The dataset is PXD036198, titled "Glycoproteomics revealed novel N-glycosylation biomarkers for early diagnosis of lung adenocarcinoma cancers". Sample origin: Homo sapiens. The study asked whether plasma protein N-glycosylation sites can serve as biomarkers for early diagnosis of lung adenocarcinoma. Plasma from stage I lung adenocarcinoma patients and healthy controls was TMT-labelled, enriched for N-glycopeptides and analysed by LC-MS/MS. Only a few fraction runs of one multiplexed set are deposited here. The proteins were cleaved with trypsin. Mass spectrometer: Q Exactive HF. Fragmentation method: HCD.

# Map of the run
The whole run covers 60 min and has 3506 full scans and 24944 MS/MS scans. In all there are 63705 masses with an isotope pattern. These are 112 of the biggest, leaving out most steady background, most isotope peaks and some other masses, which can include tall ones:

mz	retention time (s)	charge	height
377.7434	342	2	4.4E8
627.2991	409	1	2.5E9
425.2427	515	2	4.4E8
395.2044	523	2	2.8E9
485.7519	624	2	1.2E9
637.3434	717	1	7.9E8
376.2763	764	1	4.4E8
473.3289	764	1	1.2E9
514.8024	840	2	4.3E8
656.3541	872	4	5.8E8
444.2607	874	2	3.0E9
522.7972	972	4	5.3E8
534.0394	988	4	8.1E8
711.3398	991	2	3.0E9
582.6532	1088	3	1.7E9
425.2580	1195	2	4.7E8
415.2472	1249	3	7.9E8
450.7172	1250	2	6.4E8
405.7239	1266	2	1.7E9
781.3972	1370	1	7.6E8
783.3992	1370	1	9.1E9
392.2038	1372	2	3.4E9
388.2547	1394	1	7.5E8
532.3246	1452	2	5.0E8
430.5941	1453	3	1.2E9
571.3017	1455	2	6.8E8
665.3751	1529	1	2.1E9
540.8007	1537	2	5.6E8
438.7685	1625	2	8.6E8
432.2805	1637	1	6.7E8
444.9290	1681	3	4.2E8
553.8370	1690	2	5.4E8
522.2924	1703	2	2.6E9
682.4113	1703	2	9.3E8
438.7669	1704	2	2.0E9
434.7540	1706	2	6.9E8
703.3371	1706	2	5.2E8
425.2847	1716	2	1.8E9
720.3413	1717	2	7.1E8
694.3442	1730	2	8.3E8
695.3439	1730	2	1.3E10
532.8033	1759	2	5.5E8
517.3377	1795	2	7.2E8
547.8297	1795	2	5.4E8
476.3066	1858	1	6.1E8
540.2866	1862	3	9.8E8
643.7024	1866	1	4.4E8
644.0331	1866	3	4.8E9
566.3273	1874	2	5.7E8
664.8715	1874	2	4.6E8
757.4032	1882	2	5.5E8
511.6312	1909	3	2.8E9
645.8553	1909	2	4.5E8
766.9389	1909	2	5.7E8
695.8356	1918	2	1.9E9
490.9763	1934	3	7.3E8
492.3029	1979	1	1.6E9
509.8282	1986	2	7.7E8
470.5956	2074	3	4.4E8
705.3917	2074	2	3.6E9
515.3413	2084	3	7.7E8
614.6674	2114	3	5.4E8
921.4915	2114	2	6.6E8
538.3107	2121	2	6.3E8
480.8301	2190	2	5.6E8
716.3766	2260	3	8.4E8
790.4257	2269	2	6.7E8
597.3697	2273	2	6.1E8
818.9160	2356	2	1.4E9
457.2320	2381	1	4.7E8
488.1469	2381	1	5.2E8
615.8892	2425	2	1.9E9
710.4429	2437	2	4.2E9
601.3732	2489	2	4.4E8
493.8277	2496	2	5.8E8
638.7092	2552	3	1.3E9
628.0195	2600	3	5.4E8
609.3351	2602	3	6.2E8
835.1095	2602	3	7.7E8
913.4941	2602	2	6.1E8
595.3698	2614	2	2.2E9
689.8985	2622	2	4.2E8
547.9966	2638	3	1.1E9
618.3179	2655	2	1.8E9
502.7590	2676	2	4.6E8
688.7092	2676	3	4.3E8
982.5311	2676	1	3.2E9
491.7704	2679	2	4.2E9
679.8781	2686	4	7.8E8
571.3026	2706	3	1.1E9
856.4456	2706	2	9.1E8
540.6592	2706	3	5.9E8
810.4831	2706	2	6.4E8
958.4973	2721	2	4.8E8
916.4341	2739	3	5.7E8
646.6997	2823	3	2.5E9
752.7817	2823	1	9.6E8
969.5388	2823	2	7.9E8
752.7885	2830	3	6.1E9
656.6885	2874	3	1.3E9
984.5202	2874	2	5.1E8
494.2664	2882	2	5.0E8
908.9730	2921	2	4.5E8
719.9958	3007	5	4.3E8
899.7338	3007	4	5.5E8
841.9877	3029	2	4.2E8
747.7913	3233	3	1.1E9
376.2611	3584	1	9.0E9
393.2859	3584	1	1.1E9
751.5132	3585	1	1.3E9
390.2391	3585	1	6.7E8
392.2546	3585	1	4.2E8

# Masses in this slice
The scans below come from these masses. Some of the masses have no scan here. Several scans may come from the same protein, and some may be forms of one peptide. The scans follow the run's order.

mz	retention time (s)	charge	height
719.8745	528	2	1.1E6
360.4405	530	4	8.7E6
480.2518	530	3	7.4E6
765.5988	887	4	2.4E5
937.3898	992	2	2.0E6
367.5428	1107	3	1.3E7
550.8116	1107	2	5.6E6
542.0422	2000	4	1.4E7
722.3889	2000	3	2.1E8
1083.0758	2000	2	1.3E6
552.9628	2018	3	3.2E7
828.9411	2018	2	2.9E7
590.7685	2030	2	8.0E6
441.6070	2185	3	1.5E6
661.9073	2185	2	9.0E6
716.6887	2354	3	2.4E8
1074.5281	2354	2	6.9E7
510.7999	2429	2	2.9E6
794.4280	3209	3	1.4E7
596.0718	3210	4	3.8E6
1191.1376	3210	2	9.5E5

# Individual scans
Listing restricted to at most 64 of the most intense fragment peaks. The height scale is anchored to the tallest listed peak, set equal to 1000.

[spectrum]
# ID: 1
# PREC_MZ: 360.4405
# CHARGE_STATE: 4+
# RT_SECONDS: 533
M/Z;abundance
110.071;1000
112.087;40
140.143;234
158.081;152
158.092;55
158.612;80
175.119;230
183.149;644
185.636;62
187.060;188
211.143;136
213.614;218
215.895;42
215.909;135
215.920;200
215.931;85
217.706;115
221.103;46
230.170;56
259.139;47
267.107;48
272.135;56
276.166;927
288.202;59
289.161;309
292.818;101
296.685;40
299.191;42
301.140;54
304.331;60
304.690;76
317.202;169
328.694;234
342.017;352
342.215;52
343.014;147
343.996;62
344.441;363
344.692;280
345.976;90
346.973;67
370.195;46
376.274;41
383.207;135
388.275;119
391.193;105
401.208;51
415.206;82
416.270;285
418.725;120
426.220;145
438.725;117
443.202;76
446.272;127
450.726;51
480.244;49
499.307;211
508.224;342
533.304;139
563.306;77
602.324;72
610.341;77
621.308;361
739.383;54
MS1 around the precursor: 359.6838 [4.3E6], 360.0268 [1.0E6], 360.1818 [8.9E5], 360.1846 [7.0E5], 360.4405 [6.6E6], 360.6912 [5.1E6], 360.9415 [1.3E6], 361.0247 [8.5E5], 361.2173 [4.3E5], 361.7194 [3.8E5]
Fragment assignments:
* 175.119 = y1 +R
* 289.161 = y2 +N
* 426.220 = y3 +H
* 213.614 = y3^2+
* 610.341 = y5 +AL
* 739.383 = y6 +E
* 370.195 = y6^2+
* 438.725 = y7^2+ +H
* 292.818 = y7^3+
* 317.202 = b1 +[TMT6plex]-S
* 416.270 = b2 +V
* 563.306 = b3 +M[Oxidation]
* 415.206 = b5^2+ +HE
* 450.726 = b6^2+ +A
* 158.092 = y1-NH3
* 272.135 = y2-NH3
* 499.307 = b3-CH4SO
* 388.275 = a2
* 344.441 = p-CH4SO^4+
* 110.071 = H immonium
* 112.087 = R-NH3 immonium
* 230.170 = tag ion
* 344.692 = p-CH4SO^4+ isotope
Proposed peptide: [TMT6plex]-SVM[Oxidation]HEALHNR (99%)
Protein: Immunoglobulin heavy constant gamma 3 (IGHG3, P01860)

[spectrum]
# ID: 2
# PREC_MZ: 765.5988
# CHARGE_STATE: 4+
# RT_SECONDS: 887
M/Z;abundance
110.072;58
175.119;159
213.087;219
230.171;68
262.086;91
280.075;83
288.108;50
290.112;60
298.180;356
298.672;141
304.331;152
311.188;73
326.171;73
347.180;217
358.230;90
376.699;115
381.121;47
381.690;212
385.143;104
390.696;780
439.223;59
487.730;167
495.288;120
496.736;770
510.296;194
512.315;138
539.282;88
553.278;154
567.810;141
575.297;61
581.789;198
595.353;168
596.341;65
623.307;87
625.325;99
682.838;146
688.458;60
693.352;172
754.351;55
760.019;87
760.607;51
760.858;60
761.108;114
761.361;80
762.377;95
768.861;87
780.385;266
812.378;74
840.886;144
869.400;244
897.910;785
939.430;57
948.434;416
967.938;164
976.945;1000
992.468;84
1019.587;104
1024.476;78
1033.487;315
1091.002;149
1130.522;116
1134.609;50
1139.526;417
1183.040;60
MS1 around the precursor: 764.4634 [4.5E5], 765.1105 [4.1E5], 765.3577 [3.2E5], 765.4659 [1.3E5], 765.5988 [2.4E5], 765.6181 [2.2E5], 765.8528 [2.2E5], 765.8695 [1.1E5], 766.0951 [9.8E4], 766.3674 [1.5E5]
Fragment assignments:
* 175.119 = y1 +R
* 948.434 = y8
* 992.468 = b10
* 496.736 = b10^2+
* 553.278 = b11^2+ +I
* 487.730 = b10-H2O^2+
* 110.072 = H immonium
Proposed peptide: [Acetyl]-TAGINADGHLINTGQAMDSSDNSERTGER (60%); else anything else (40%)
Protein: Transcription factor Sp3 (SP3, Q02447), if the peptide is right

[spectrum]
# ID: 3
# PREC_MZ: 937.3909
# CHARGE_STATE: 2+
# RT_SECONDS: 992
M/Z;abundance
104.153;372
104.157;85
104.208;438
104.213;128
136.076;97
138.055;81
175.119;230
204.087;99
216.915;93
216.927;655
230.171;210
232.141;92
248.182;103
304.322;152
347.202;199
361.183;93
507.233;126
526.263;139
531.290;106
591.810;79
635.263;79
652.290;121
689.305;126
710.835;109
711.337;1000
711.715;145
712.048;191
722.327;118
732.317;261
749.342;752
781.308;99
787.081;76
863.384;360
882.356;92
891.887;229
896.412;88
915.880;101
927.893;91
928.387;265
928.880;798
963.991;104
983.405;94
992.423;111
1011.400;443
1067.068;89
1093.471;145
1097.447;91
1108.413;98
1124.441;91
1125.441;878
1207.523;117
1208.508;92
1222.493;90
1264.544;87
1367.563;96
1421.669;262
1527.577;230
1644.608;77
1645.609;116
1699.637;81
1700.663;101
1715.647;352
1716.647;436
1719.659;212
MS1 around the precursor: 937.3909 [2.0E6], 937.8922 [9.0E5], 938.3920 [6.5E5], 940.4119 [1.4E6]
Fragment assignments:
* 175.119 = y1 +R
* 652.290 = y5
* 749.342 = y6 +P
* 863.384 = y7 +N
* 992.423 = y8 +E
* 1093.471 = y9 +T
* 1207.523 = y10 +N
* 1367.563 = y11 +C[Carbamidomethyl]
* 1527.577 = y12 +C[Carbamidomethyl]
* 635.263 = y5-NH3
* 732.317 = y6-NH3
* 136.076 = Y immonium
* 230.171 = tag ion
Proposed peptide: [TMT6plex]-N[Deamidated]C[Carbamidomethyl]C[Carbamidomethyl]NTENPPGC[Carbamidomethyl]YR selected as M+2 (80%); else [TMT6plex]-NC[Carbamidomethyl]C[Carbamidomethyl]NTENPPGC[Carbamidomethyl]YR selected as M+3 (10%)
Protein: Afamin (AFM, P43652)

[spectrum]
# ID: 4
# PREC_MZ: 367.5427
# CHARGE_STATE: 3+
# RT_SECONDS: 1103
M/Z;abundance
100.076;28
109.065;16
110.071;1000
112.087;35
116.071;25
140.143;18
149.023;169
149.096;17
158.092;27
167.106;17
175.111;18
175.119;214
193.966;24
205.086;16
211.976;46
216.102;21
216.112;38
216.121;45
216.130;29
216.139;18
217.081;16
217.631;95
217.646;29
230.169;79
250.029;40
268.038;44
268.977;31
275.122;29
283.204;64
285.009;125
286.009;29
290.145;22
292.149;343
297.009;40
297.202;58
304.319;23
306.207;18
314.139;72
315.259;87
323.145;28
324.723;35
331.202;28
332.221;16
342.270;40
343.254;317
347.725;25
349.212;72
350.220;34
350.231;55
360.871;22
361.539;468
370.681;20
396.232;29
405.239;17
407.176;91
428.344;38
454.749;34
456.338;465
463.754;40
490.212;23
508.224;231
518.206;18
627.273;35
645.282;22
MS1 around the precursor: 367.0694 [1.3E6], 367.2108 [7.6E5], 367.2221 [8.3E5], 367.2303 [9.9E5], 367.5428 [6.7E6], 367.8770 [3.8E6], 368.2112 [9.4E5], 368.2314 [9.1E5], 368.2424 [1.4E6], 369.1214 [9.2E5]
Fragment assignments:
* 175.119 = y1 +R
* 290.145 = y2 +D
* 508.224 = y4 +SM
* 645.282 = y5 +H
* 323.145 = y5^2+
* 343.254 = b1 +[TMT6plex]-I
* 456.338 = b2 +L
* 297.202 = b3^2+ +H
* 463.754 = b6^2+ +SMD
* 158.092 = y1-NH3
* 490.212 = y4-H2O
* 627.273 = y5-H2O
* 314.139 = y5-H2O^2+
* 370.681 = y6-H2O^2+
* 454.749 = b6-H2O^2+
* 315.259 = a1
* 428.344 = a2
* 361.539 = p-H2O^3+
* 110.071 = H immonium
* 112.087 = R-NH3 immonium
* 230.169 = tag ion
Proposed peptide: [TMT6plex]-ILHSMDR (85%); else anything else (15%)
Protein: Mitochondrial adenyl nucleotide antiporter SLC25A23 (SLC25A23, Q9BV35)

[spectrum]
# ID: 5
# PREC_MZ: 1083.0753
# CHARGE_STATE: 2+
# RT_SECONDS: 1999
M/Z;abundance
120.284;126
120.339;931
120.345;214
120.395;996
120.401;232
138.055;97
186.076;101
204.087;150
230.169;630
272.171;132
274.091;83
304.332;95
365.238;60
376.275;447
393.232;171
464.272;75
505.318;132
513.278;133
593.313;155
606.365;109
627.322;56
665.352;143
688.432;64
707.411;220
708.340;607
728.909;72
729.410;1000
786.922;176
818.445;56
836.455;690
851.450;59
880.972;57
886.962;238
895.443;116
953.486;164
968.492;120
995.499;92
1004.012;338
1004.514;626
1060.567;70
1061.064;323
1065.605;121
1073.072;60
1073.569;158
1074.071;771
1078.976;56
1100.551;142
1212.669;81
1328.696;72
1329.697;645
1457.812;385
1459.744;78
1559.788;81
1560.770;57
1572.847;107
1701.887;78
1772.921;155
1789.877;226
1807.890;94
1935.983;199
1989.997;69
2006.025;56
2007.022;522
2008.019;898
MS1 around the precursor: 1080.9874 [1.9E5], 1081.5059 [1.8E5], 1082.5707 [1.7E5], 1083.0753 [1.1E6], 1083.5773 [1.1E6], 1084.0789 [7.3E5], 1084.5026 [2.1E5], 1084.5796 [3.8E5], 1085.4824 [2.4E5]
Fragment assignments:
* 376.275 = y1 +K[TMT6plex]
* 505.318 = y2 +E
* 606.365 = y3 +T
* 707.411 = y4 +T
* 836.455 = y5 +E
* 393.232 = b1 +[TMT6plex]-Y
* 464.272 = b2 +A
* 593.313 = b3 +E
* 708.340 = b4 +D
* 1065.605 = b5 +K[TMT6plex]
* 1212.669 = b6 +F
* 818.445 = y5-H2O
* 365.238 = a1
* 1073.072 = p-H2O^2+
* 1073.569 = p-NH3^2+
* 230.169 = tag ion
* 1074.071 = p-NH3^2+ isotope
Proposed peptide: [TMT6plex]-YAEDK[TMT6plex]FN[Deamidated]ETTEK[TMT6plex] selected as M+2 (90%)
Protein: Afamin (AFM, P43652)

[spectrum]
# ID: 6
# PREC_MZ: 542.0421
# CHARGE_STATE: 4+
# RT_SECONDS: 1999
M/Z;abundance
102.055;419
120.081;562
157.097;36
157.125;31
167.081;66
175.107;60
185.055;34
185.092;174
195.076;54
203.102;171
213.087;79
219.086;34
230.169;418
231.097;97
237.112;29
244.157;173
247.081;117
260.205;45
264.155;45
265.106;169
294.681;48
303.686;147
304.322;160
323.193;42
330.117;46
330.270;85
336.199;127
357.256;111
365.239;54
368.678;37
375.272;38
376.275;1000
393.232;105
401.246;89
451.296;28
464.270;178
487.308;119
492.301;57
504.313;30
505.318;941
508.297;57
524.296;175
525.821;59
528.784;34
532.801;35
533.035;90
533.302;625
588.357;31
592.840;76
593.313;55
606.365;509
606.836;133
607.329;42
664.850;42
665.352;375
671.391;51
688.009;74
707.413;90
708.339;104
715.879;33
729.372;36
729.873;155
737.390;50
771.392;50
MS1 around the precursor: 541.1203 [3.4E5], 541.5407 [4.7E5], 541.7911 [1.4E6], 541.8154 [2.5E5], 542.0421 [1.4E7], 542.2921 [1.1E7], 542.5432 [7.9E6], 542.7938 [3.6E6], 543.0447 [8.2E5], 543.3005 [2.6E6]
Fragment assignments:
* 376.275 = y1 +K[TMT6plex]
* 505.318 = y2 +E
* 606.365 = y3 +T
* 303.686 = y3^2+
* 707.413 = y4 +T
* 393.232 = b1 +[TMT6plex]-Y
* 464.270 = b2 +A
* 593.313 = b3 +E
* 708.339 = b4 +D
* 533.302 = b5^2+ +K[TMT6plex]
* 606.836 = b6^2+ +F
* 487.308 = y2-H2O
* 244.157 = y2-H2O^2+
* 588.357 = y3-H2O
* 294.681 = y3-H2O^2+
* 524.296 = b5-H2O^2+
* 365.239 = a1
* 175.107 = int(TT-CO)
* 185.092 = int(TT-H2O)
* 203.102 = int(TT)
* 213.087 = int(ET-H2O)
* 231.097 = int(ET)
* 102.055 = E immonium
* 120.081 = F immonium
* 230.169 = tag ion
Proposed peptide: [TMT6plex]-YAEDK[TMT6plex]FN[Deamidated]ETTEK[TMT6plex] selected as M+2 (85%); else [TMT6plex]-YAEDK[TMT6plex]FNETTEK[TMT6plex] selected as M+3 (5%)
Protein: Afamin (AFM, P43652)

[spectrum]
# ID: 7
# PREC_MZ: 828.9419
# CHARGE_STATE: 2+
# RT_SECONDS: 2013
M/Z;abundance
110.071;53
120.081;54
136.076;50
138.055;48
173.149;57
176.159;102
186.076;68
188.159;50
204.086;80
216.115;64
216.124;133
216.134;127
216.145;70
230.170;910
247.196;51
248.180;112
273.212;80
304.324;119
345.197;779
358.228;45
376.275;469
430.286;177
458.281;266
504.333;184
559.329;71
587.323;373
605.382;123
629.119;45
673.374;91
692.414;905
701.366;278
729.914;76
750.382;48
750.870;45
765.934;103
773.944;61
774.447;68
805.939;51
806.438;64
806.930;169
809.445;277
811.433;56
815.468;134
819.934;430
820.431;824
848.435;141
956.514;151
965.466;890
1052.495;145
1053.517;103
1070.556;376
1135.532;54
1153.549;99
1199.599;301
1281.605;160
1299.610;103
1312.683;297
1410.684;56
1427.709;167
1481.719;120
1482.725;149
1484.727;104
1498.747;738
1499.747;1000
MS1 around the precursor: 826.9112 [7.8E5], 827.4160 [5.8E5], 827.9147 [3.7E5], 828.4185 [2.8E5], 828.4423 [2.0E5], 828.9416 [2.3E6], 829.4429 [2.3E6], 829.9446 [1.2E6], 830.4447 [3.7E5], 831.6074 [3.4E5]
Fragment assignments:
* 376.275 = y1 +K[TMT6plex]
* 504.333 = y2 +Q
* 605.382 = y3 +T
* 692.414 = y4 +S
* 345.197 = b1 +[TMT6plex]-D
* 458.281 = b2 +I
* 587.323 = b3 +E
* 701.366 = b4 +N
* 848.435 = b5 +F
* 430.286 = a2
* 559.329 = a3
* 673.374 = a4
* 120.081 = F immonium
* 230.170 = tag ion
Proposed peptide: [TMT6plex]-DIENFN[Deamidated]STQK[TMT6plex] selected as M+2 (85%); else anything else (15%)
Protein: Afamin (AFM, P43652)

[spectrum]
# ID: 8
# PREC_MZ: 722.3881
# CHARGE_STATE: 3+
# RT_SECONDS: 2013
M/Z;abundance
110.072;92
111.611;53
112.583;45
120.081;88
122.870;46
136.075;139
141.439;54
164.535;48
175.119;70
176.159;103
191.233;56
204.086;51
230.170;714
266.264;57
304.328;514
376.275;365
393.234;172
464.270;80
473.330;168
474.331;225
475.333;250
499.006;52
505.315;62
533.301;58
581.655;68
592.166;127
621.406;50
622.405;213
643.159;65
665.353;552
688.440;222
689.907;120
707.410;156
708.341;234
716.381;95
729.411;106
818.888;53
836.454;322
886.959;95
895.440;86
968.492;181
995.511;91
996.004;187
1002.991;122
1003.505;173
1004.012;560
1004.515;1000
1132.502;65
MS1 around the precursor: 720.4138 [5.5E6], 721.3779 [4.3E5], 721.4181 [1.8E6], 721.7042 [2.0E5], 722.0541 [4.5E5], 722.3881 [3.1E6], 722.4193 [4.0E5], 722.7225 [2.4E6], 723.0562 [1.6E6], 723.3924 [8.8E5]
Fragment assignments:
* 376.275 = y1 +K[TMT6plex]
* 505.315 = y2 +E
* 707.410 = y4 +TT
* 836.454 = y5 +E
* 393.234 = b1 +[TMT6plex]-Y
* 464.270 = b2 +A
* 708.341 = b4 +ED
* 533.301 = b5^2+ +K[TMT6plex]
* 120.081 = F immonium
* 136.075 = Y immonium
* 230.170 = tag ion
Proposed peptide: [TMT6plex]-YAEDK[TMT6plex]FN[Deamidated]ETTEK[TMT6plex] selected as M+2 (80%); else [TMT6plex]-YAEDK[TMT6plex]FNETTEK[TMT6plex] selected as M+3 (5%)
Protein: Afamin (AFM, P43652)

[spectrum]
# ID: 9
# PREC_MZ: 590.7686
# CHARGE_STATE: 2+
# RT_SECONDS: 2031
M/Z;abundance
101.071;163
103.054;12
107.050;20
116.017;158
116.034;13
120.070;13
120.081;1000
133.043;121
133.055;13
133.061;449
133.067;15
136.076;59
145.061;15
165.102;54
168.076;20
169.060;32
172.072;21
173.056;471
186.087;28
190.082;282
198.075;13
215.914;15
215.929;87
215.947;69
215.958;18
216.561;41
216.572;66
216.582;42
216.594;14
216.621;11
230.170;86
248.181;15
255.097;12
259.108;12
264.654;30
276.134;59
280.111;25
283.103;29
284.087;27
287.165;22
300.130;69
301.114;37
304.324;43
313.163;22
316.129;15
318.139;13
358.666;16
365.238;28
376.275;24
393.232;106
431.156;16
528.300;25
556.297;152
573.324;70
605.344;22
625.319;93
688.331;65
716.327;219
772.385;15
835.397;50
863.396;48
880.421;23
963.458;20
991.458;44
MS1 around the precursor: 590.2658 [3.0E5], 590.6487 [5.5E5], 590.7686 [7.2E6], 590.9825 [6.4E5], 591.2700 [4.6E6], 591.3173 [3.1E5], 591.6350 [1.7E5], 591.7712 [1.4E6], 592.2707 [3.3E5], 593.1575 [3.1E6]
Fragment assignments:
* 133.061 = y1 +N
* 190.082 = y2 +G
* 318.139 = y3 +Q
* 393.232 = b1 +[TMT6plex]-Y
* 556.297 = b2 +Y
* 716.327 = b3 +C[Carbamidomethyl]
* 863.396 = b4 +F
* 991.458 = b5 +Q
* 116.034 = y1-NH3
* 172.072 = y2-H2O
* 173.056 = y2-NH3
* 300.130 = y3-H2O
* 301.114 = y3-NH3
* 365.238 = a1
* 528.300 = a2
* 688.331 = a3
* 835.397 = a4
* 963.458 = a5
* 186.087 = int(QG)
* 276.134 = int(FQ)
* 101.071 = Q immonium
* 120.081 = F immonium
* 133.043 = C(cam) immonium
* 136.076 = Y immonium
* 230.170 = tag ion
Proposed peptide: [TMT6plex]-YYC[Carbamidomethyl]FQGN (99%)
Protein: Hemopexin (HPX, P02790)

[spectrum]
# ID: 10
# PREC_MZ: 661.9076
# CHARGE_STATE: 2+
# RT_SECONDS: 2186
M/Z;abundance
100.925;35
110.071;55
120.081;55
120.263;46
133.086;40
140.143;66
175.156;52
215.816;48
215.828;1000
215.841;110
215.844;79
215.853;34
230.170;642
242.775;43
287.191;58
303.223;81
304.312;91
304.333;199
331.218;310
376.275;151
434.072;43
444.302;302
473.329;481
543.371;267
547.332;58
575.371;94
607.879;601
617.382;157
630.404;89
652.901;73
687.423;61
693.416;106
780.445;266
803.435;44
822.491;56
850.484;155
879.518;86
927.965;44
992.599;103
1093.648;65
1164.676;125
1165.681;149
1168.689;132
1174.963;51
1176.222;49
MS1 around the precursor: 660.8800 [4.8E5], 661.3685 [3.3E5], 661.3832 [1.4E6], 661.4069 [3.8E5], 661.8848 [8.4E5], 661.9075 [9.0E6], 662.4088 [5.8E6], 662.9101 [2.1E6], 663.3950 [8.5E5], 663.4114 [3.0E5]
Fragment assignments:
* 376.275 = y1 +K[TMT6plex]
* 473.329 = y2 +P
* 693.416 = y4 +GY
* 780.445 = y5 +S
* 879.518 = y6 +V
* 992.599 = y7 +L
* 331.218 = b1 +[TMT6plex]-T
* 444.302 = b2 +L
* 543.371 = b3 +V
* 630.404 = b4 +S
* 687.423 = b5 +G
* 850.484 = b6 +Y
* 303.223 = a1
* 822.491 = a6
* 652.901 = p-H2O^2+
* 230.170 = tag ion
Proposed peptide: [TMT6plex]-TLVSGYPK[TMT6plex] (99%)
Protein: Hemopexin (HPX, P02790)

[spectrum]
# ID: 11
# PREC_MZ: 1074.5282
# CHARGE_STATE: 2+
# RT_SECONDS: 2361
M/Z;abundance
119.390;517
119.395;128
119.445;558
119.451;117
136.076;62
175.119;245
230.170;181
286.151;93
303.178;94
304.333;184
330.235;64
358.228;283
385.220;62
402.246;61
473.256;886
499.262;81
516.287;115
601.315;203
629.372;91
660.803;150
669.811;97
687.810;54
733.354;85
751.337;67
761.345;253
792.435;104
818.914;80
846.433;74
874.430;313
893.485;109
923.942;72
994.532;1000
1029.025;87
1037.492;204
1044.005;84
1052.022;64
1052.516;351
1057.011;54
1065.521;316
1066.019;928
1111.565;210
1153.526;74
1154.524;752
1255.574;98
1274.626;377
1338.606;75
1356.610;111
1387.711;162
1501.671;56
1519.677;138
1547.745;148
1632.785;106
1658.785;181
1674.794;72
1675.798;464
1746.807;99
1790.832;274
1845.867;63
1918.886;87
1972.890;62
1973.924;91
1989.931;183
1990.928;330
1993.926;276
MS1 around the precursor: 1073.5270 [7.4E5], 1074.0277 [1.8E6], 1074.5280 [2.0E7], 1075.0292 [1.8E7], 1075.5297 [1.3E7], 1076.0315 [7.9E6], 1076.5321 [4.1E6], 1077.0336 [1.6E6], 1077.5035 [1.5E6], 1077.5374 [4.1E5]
Fragment assignments:
* 175.119 = y1 +R
* 303.178 = y2 +Q
* 402.246 = y3 +V
* 516.287 = y4 +N
* 629.372 = y5 +L
* 792.435 = y6 +Y
* 893.485 = y7 +T
* 994.532 = y8 +T
* 358.228 = b1 +[TMT6plex]-Q
* 473.256 = b2 +D
* 601.315 = b3 +Q
* 761.345 = b4 +C[Carbamidomethyl]
* 874.430 = b5 +I
* 1037.492 = b6 +Y
* 286.151 = y2-NH3
* 385.220 = y3-NH3
* 499.262 = y4-NH3
* 330.235 = a1
* 733.354 = a4
* 846.433 = a5
* 136.076 = Y immonium
* 230.170 = tag ion
Proposed peptide: [TMT6plex]-QDQC[Carbamidomethyl]IYN[Deamidated]TTYLNVQR selected as M+2 (90%)
Protein: Alpha-1-acid glycoprotein 1 (ORM1, P02763)

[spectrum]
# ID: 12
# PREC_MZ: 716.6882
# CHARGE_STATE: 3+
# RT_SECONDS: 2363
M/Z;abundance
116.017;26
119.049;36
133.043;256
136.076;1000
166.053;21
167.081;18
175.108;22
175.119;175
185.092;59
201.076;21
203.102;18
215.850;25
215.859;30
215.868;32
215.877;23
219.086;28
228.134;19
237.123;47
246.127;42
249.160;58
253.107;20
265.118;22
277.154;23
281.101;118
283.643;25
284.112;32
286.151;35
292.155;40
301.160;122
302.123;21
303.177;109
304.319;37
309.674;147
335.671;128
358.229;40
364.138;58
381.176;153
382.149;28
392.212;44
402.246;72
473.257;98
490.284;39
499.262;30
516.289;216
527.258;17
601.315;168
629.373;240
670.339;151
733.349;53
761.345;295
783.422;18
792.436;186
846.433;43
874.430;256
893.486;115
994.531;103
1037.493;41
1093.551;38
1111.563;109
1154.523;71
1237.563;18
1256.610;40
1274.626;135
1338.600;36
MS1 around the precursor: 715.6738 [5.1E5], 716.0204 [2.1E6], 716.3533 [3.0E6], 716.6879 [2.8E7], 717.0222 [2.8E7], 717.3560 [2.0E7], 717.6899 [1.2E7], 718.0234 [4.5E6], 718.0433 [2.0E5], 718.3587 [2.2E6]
Fragment assignments:
* 175.119 = y1 +R
* 303.177 = y2 +Q
* 402.246 = y3 +V
* 516.289 = y4 +N
* 629.373 = y5 +L
* 792.436 = y6 +Y
* 893.486 = y7 +T
* 994.531 = y8 +T
* 358.229 = b1 +[TMT6plex]-Q
* 473.257 = b2 +D
* 601.315 = b3 +Q
* 761.345 = b4 +C[Carbamidomethyl]
* 874.430 = b5 +I
* 1037.493 = b6 +Y
* 286.151 = y2-NH3
* 499.262 = y4-NH3
* 733.349 = a4
* 846.433 = a5
* 175.108 = int(TT-CO)
* 185.092 = int(TT-H2O)
* 203.102 = int(TT)
* 228.134 = int(LN)
* 237.123 = int(TY-CO)
* 249.160 = int(IY-CO)
* 265.118 = int(TY)
* 277.154 = int(IY)
* 133.043 = C(cam) immonium
* 136.076 = Y immonium
Proposed peptide: [TMT6plex]-QDQC[Carbamidomethyl]IYN[Deamidated]TTYLNVQR selected as M+2 (80%); else [TMT6plex]-QDQC[Carbamidomethyl]IYNTTYLNVQR selected as M+3 (10%)
Protein: Alpha-1-acid glycoprotein 1 (ORM1, P02763)

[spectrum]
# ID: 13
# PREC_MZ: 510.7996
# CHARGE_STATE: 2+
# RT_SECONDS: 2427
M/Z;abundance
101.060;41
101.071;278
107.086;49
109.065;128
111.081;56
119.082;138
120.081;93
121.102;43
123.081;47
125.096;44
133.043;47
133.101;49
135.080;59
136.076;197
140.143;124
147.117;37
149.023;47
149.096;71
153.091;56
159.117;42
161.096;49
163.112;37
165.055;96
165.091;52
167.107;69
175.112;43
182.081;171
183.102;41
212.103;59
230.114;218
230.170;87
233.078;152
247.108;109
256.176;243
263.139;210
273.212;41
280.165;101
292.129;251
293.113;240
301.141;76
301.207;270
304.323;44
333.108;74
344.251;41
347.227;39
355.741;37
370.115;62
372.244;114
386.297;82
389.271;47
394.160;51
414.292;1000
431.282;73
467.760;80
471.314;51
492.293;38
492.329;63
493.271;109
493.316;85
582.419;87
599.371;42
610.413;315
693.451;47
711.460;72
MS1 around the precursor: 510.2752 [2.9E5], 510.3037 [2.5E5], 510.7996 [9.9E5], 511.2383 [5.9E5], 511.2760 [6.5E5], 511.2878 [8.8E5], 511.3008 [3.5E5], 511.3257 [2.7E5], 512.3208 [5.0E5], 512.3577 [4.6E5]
Fragment assignments:
* 182.081 = y1 +Y
* 301.207 = b1 +[TMT6plex]-A
* 414.292 = b2 +I
* 610.413 = b4 +PV
* 711.460 = b5 +T
* 292.129 = y2-H2O
* 293.113 = y2-NH3
* 394.160 = y3-NH3
* 693.451 = b5-H2O
* 273.212 = a1
* 386.297 = a2
* 582.419 = a4
* 101.071 = Q immonium
* 136.076 = Y immonium
* 230.170 = tag ion
Proposed peptide: [TMT6plex]-AIPVTQY (98%)
Protein: Afamin (AFM, P43652)

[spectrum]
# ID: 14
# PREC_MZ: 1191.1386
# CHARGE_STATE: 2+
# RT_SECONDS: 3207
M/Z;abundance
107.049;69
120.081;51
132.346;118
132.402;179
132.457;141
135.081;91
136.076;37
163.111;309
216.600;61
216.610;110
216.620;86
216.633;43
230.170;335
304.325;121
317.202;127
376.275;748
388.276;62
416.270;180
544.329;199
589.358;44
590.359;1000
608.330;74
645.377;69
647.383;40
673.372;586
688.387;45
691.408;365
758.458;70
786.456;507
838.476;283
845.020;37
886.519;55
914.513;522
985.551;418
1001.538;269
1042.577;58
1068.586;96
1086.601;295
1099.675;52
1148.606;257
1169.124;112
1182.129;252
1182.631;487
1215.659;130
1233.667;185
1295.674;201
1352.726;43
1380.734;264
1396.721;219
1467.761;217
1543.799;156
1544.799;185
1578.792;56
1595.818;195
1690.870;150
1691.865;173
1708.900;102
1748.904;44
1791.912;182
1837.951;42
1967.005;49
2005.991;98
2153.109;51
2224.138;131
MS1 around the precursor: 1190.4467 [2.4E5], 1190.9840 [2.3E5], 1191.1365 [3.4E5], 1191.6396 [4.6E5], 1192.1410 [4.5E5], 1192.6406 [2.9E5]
Fragment assignments:
* 376.275 = y1 +K[TMT6plex]
* 317.202 = b1 +[TMT6plex]-S
* 416.270 = b2 +V
* 544.329 = b3 +Q
* 673.372 = b4 +E
* 786.456 = b5 +I
* 914.513 = b6 +Q
* 985.551 = b7 +A
* 1086.601 = b8 +T
* 1233.667 = b9 +F
* 1380.734 = b10 +F
* 1543.799 = b11 +Y
* 1690.870 = b12 +F
* 1791.912 = b13 +T
* 1068.586 = b8-H2O
* 1215.659 = b9-H2O
* 388.276 = a2
* 645.377 = a4
* 758.458 = a5
* 886.519 = a6
* 120.081 = F immonium
* 136.076 = Y immonium
* 230.170 = tag ion
* 1544.799 = b11 isotope
* 1691.865 = b12 isotope
Proposed peptide: [TMT6plex]-SVQEIQATFFYFTPN[Deamidated]K[TMT6plex] selected as M+2 (85%); else [TMT6plex]-SVQEIQATFFYFTPNK[TMT6plex] selected as M+3 (5%)
Protein: Alpha-1-acid glycoprotein 1 (ORM1, P02763) (or a close relative)

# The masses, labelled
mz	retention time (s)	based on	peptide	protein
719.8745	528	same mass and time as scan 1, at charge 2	[TMT6plex]-SVM[Oxidation]HEALHNR	IGHG3
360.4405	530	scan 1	[TMT6plex]-SVM[Oxidation]HEALHNR	IGHG3
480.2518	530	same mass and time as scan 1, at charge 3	[TMT6plex]-SVM[Oxidation]HEALHNR	IGHG3
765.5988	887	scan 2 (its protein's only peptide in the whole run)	[Acetyl]-TAGINADGHLINTGQAMDSSDNSERTGER (uncertain)	SP3, if the peptide is right (rests on one peptide)
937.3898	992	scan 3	[TMT6plex]-N[Deamidated]C[Carbamidomethyl]C[Carbamidomethyl]NTENPPGC[Carbamidomethyl]YR selected as M+2 (uncertain)	AFM
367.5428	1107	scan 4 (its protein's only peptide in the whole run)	[TMT6plex]-ILHSMDR	SLC25A23 (rests on one peptide)
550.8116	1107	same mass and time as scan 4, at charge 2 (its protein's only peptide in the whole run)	[TMT6plex]-ILHSMDR	SLC25A23 (rests on one peptide)
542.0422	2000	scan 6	[TMT6plex]-YAEDK[TMT6plex]FN[Deamidated]ETTEK[TMT6plex] selected as M+2	AFM
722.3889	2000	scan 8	[TMT6plex]-YAEDK[TMT6plex]FN[Deamidated]ETTEK[TMT6plex] selected as M+2 (uncertain)	AFM
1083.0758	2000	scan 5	[TMT6plex]-YAEDK[TMT6plex]FN[Deamidated]ETTEK[TMT6plex] selected as M+2	AFM
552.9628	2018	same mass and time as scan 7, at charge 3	[TMT6plex]-DIENFN[Deamidated]STQK[TMT6plex] selected as M+2	AFM
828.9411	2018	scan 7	[TMT6plex]-DIENFN[Deamidated]STQK[TMT6plex] selected as M+2	AFM
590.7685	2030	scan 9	[TMT6plex]-YYC[Carbamidomethyl]FQGN	HPX
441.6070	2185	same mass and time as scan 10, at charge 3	[TMT6plex]-TLVSGYPK[TMT6plex]	HPX
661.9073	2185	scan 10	[TMT6plex]-TLVSGYPK[TMT6plex]	HPX
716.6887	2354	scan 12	[TMT6plex]-QDQC[Carbamidomethyl]IYN[Deamidated]TTYLNVQR selected as M+2 (uncertain)	ORM1
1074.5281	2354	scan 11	[TMT6plex]-QDQC[Carbamidomethyl]IYN[Deamidated]TTYLNVQR selected as M+2	ORM1
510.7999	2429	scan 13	[TMT6plex]-AIPVTQY	AFM
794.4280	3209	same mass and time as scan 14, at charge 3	[TMT6plex]-SVQEIQATFFYFTPN[Deamidated]K[TMT6plex] selected as M+2	ORM1 (or a close relative)
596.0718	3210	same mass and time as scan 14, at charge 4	[TMT6plex]-SVQEIQATFFYFTPN[Deamidated]K[TMT6plex] selected as M+2	ORM1 (or a close relative)
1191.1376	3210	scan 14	[TMT6plex]-SVQEIQATFFYFTPN[Deamidated]K[TMT6plex] selected as M+2	ORM1 (or a close relative)

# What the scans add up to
- Scans 3, 5, 6, 7, 8 and 13: 4 peptides of Afamin (AFM, P43652). These scans cover residues 28-37, 206-212 and 383-407 of its 599 residues.
- Scans 9 and 10: 2 peptides of Hemopexin (HPX, P02790). These scans cover residues 198-204 and 336-343 of its 462 residues.
- Scans 11, 12 and 14: 2 peptides of Alpha-1-acid glycoprotein 1 (ORM1, P02763). These scans cover residues 58-73 and 87-101 of its 201 residues. 1 of the peptides could also come from a close relative.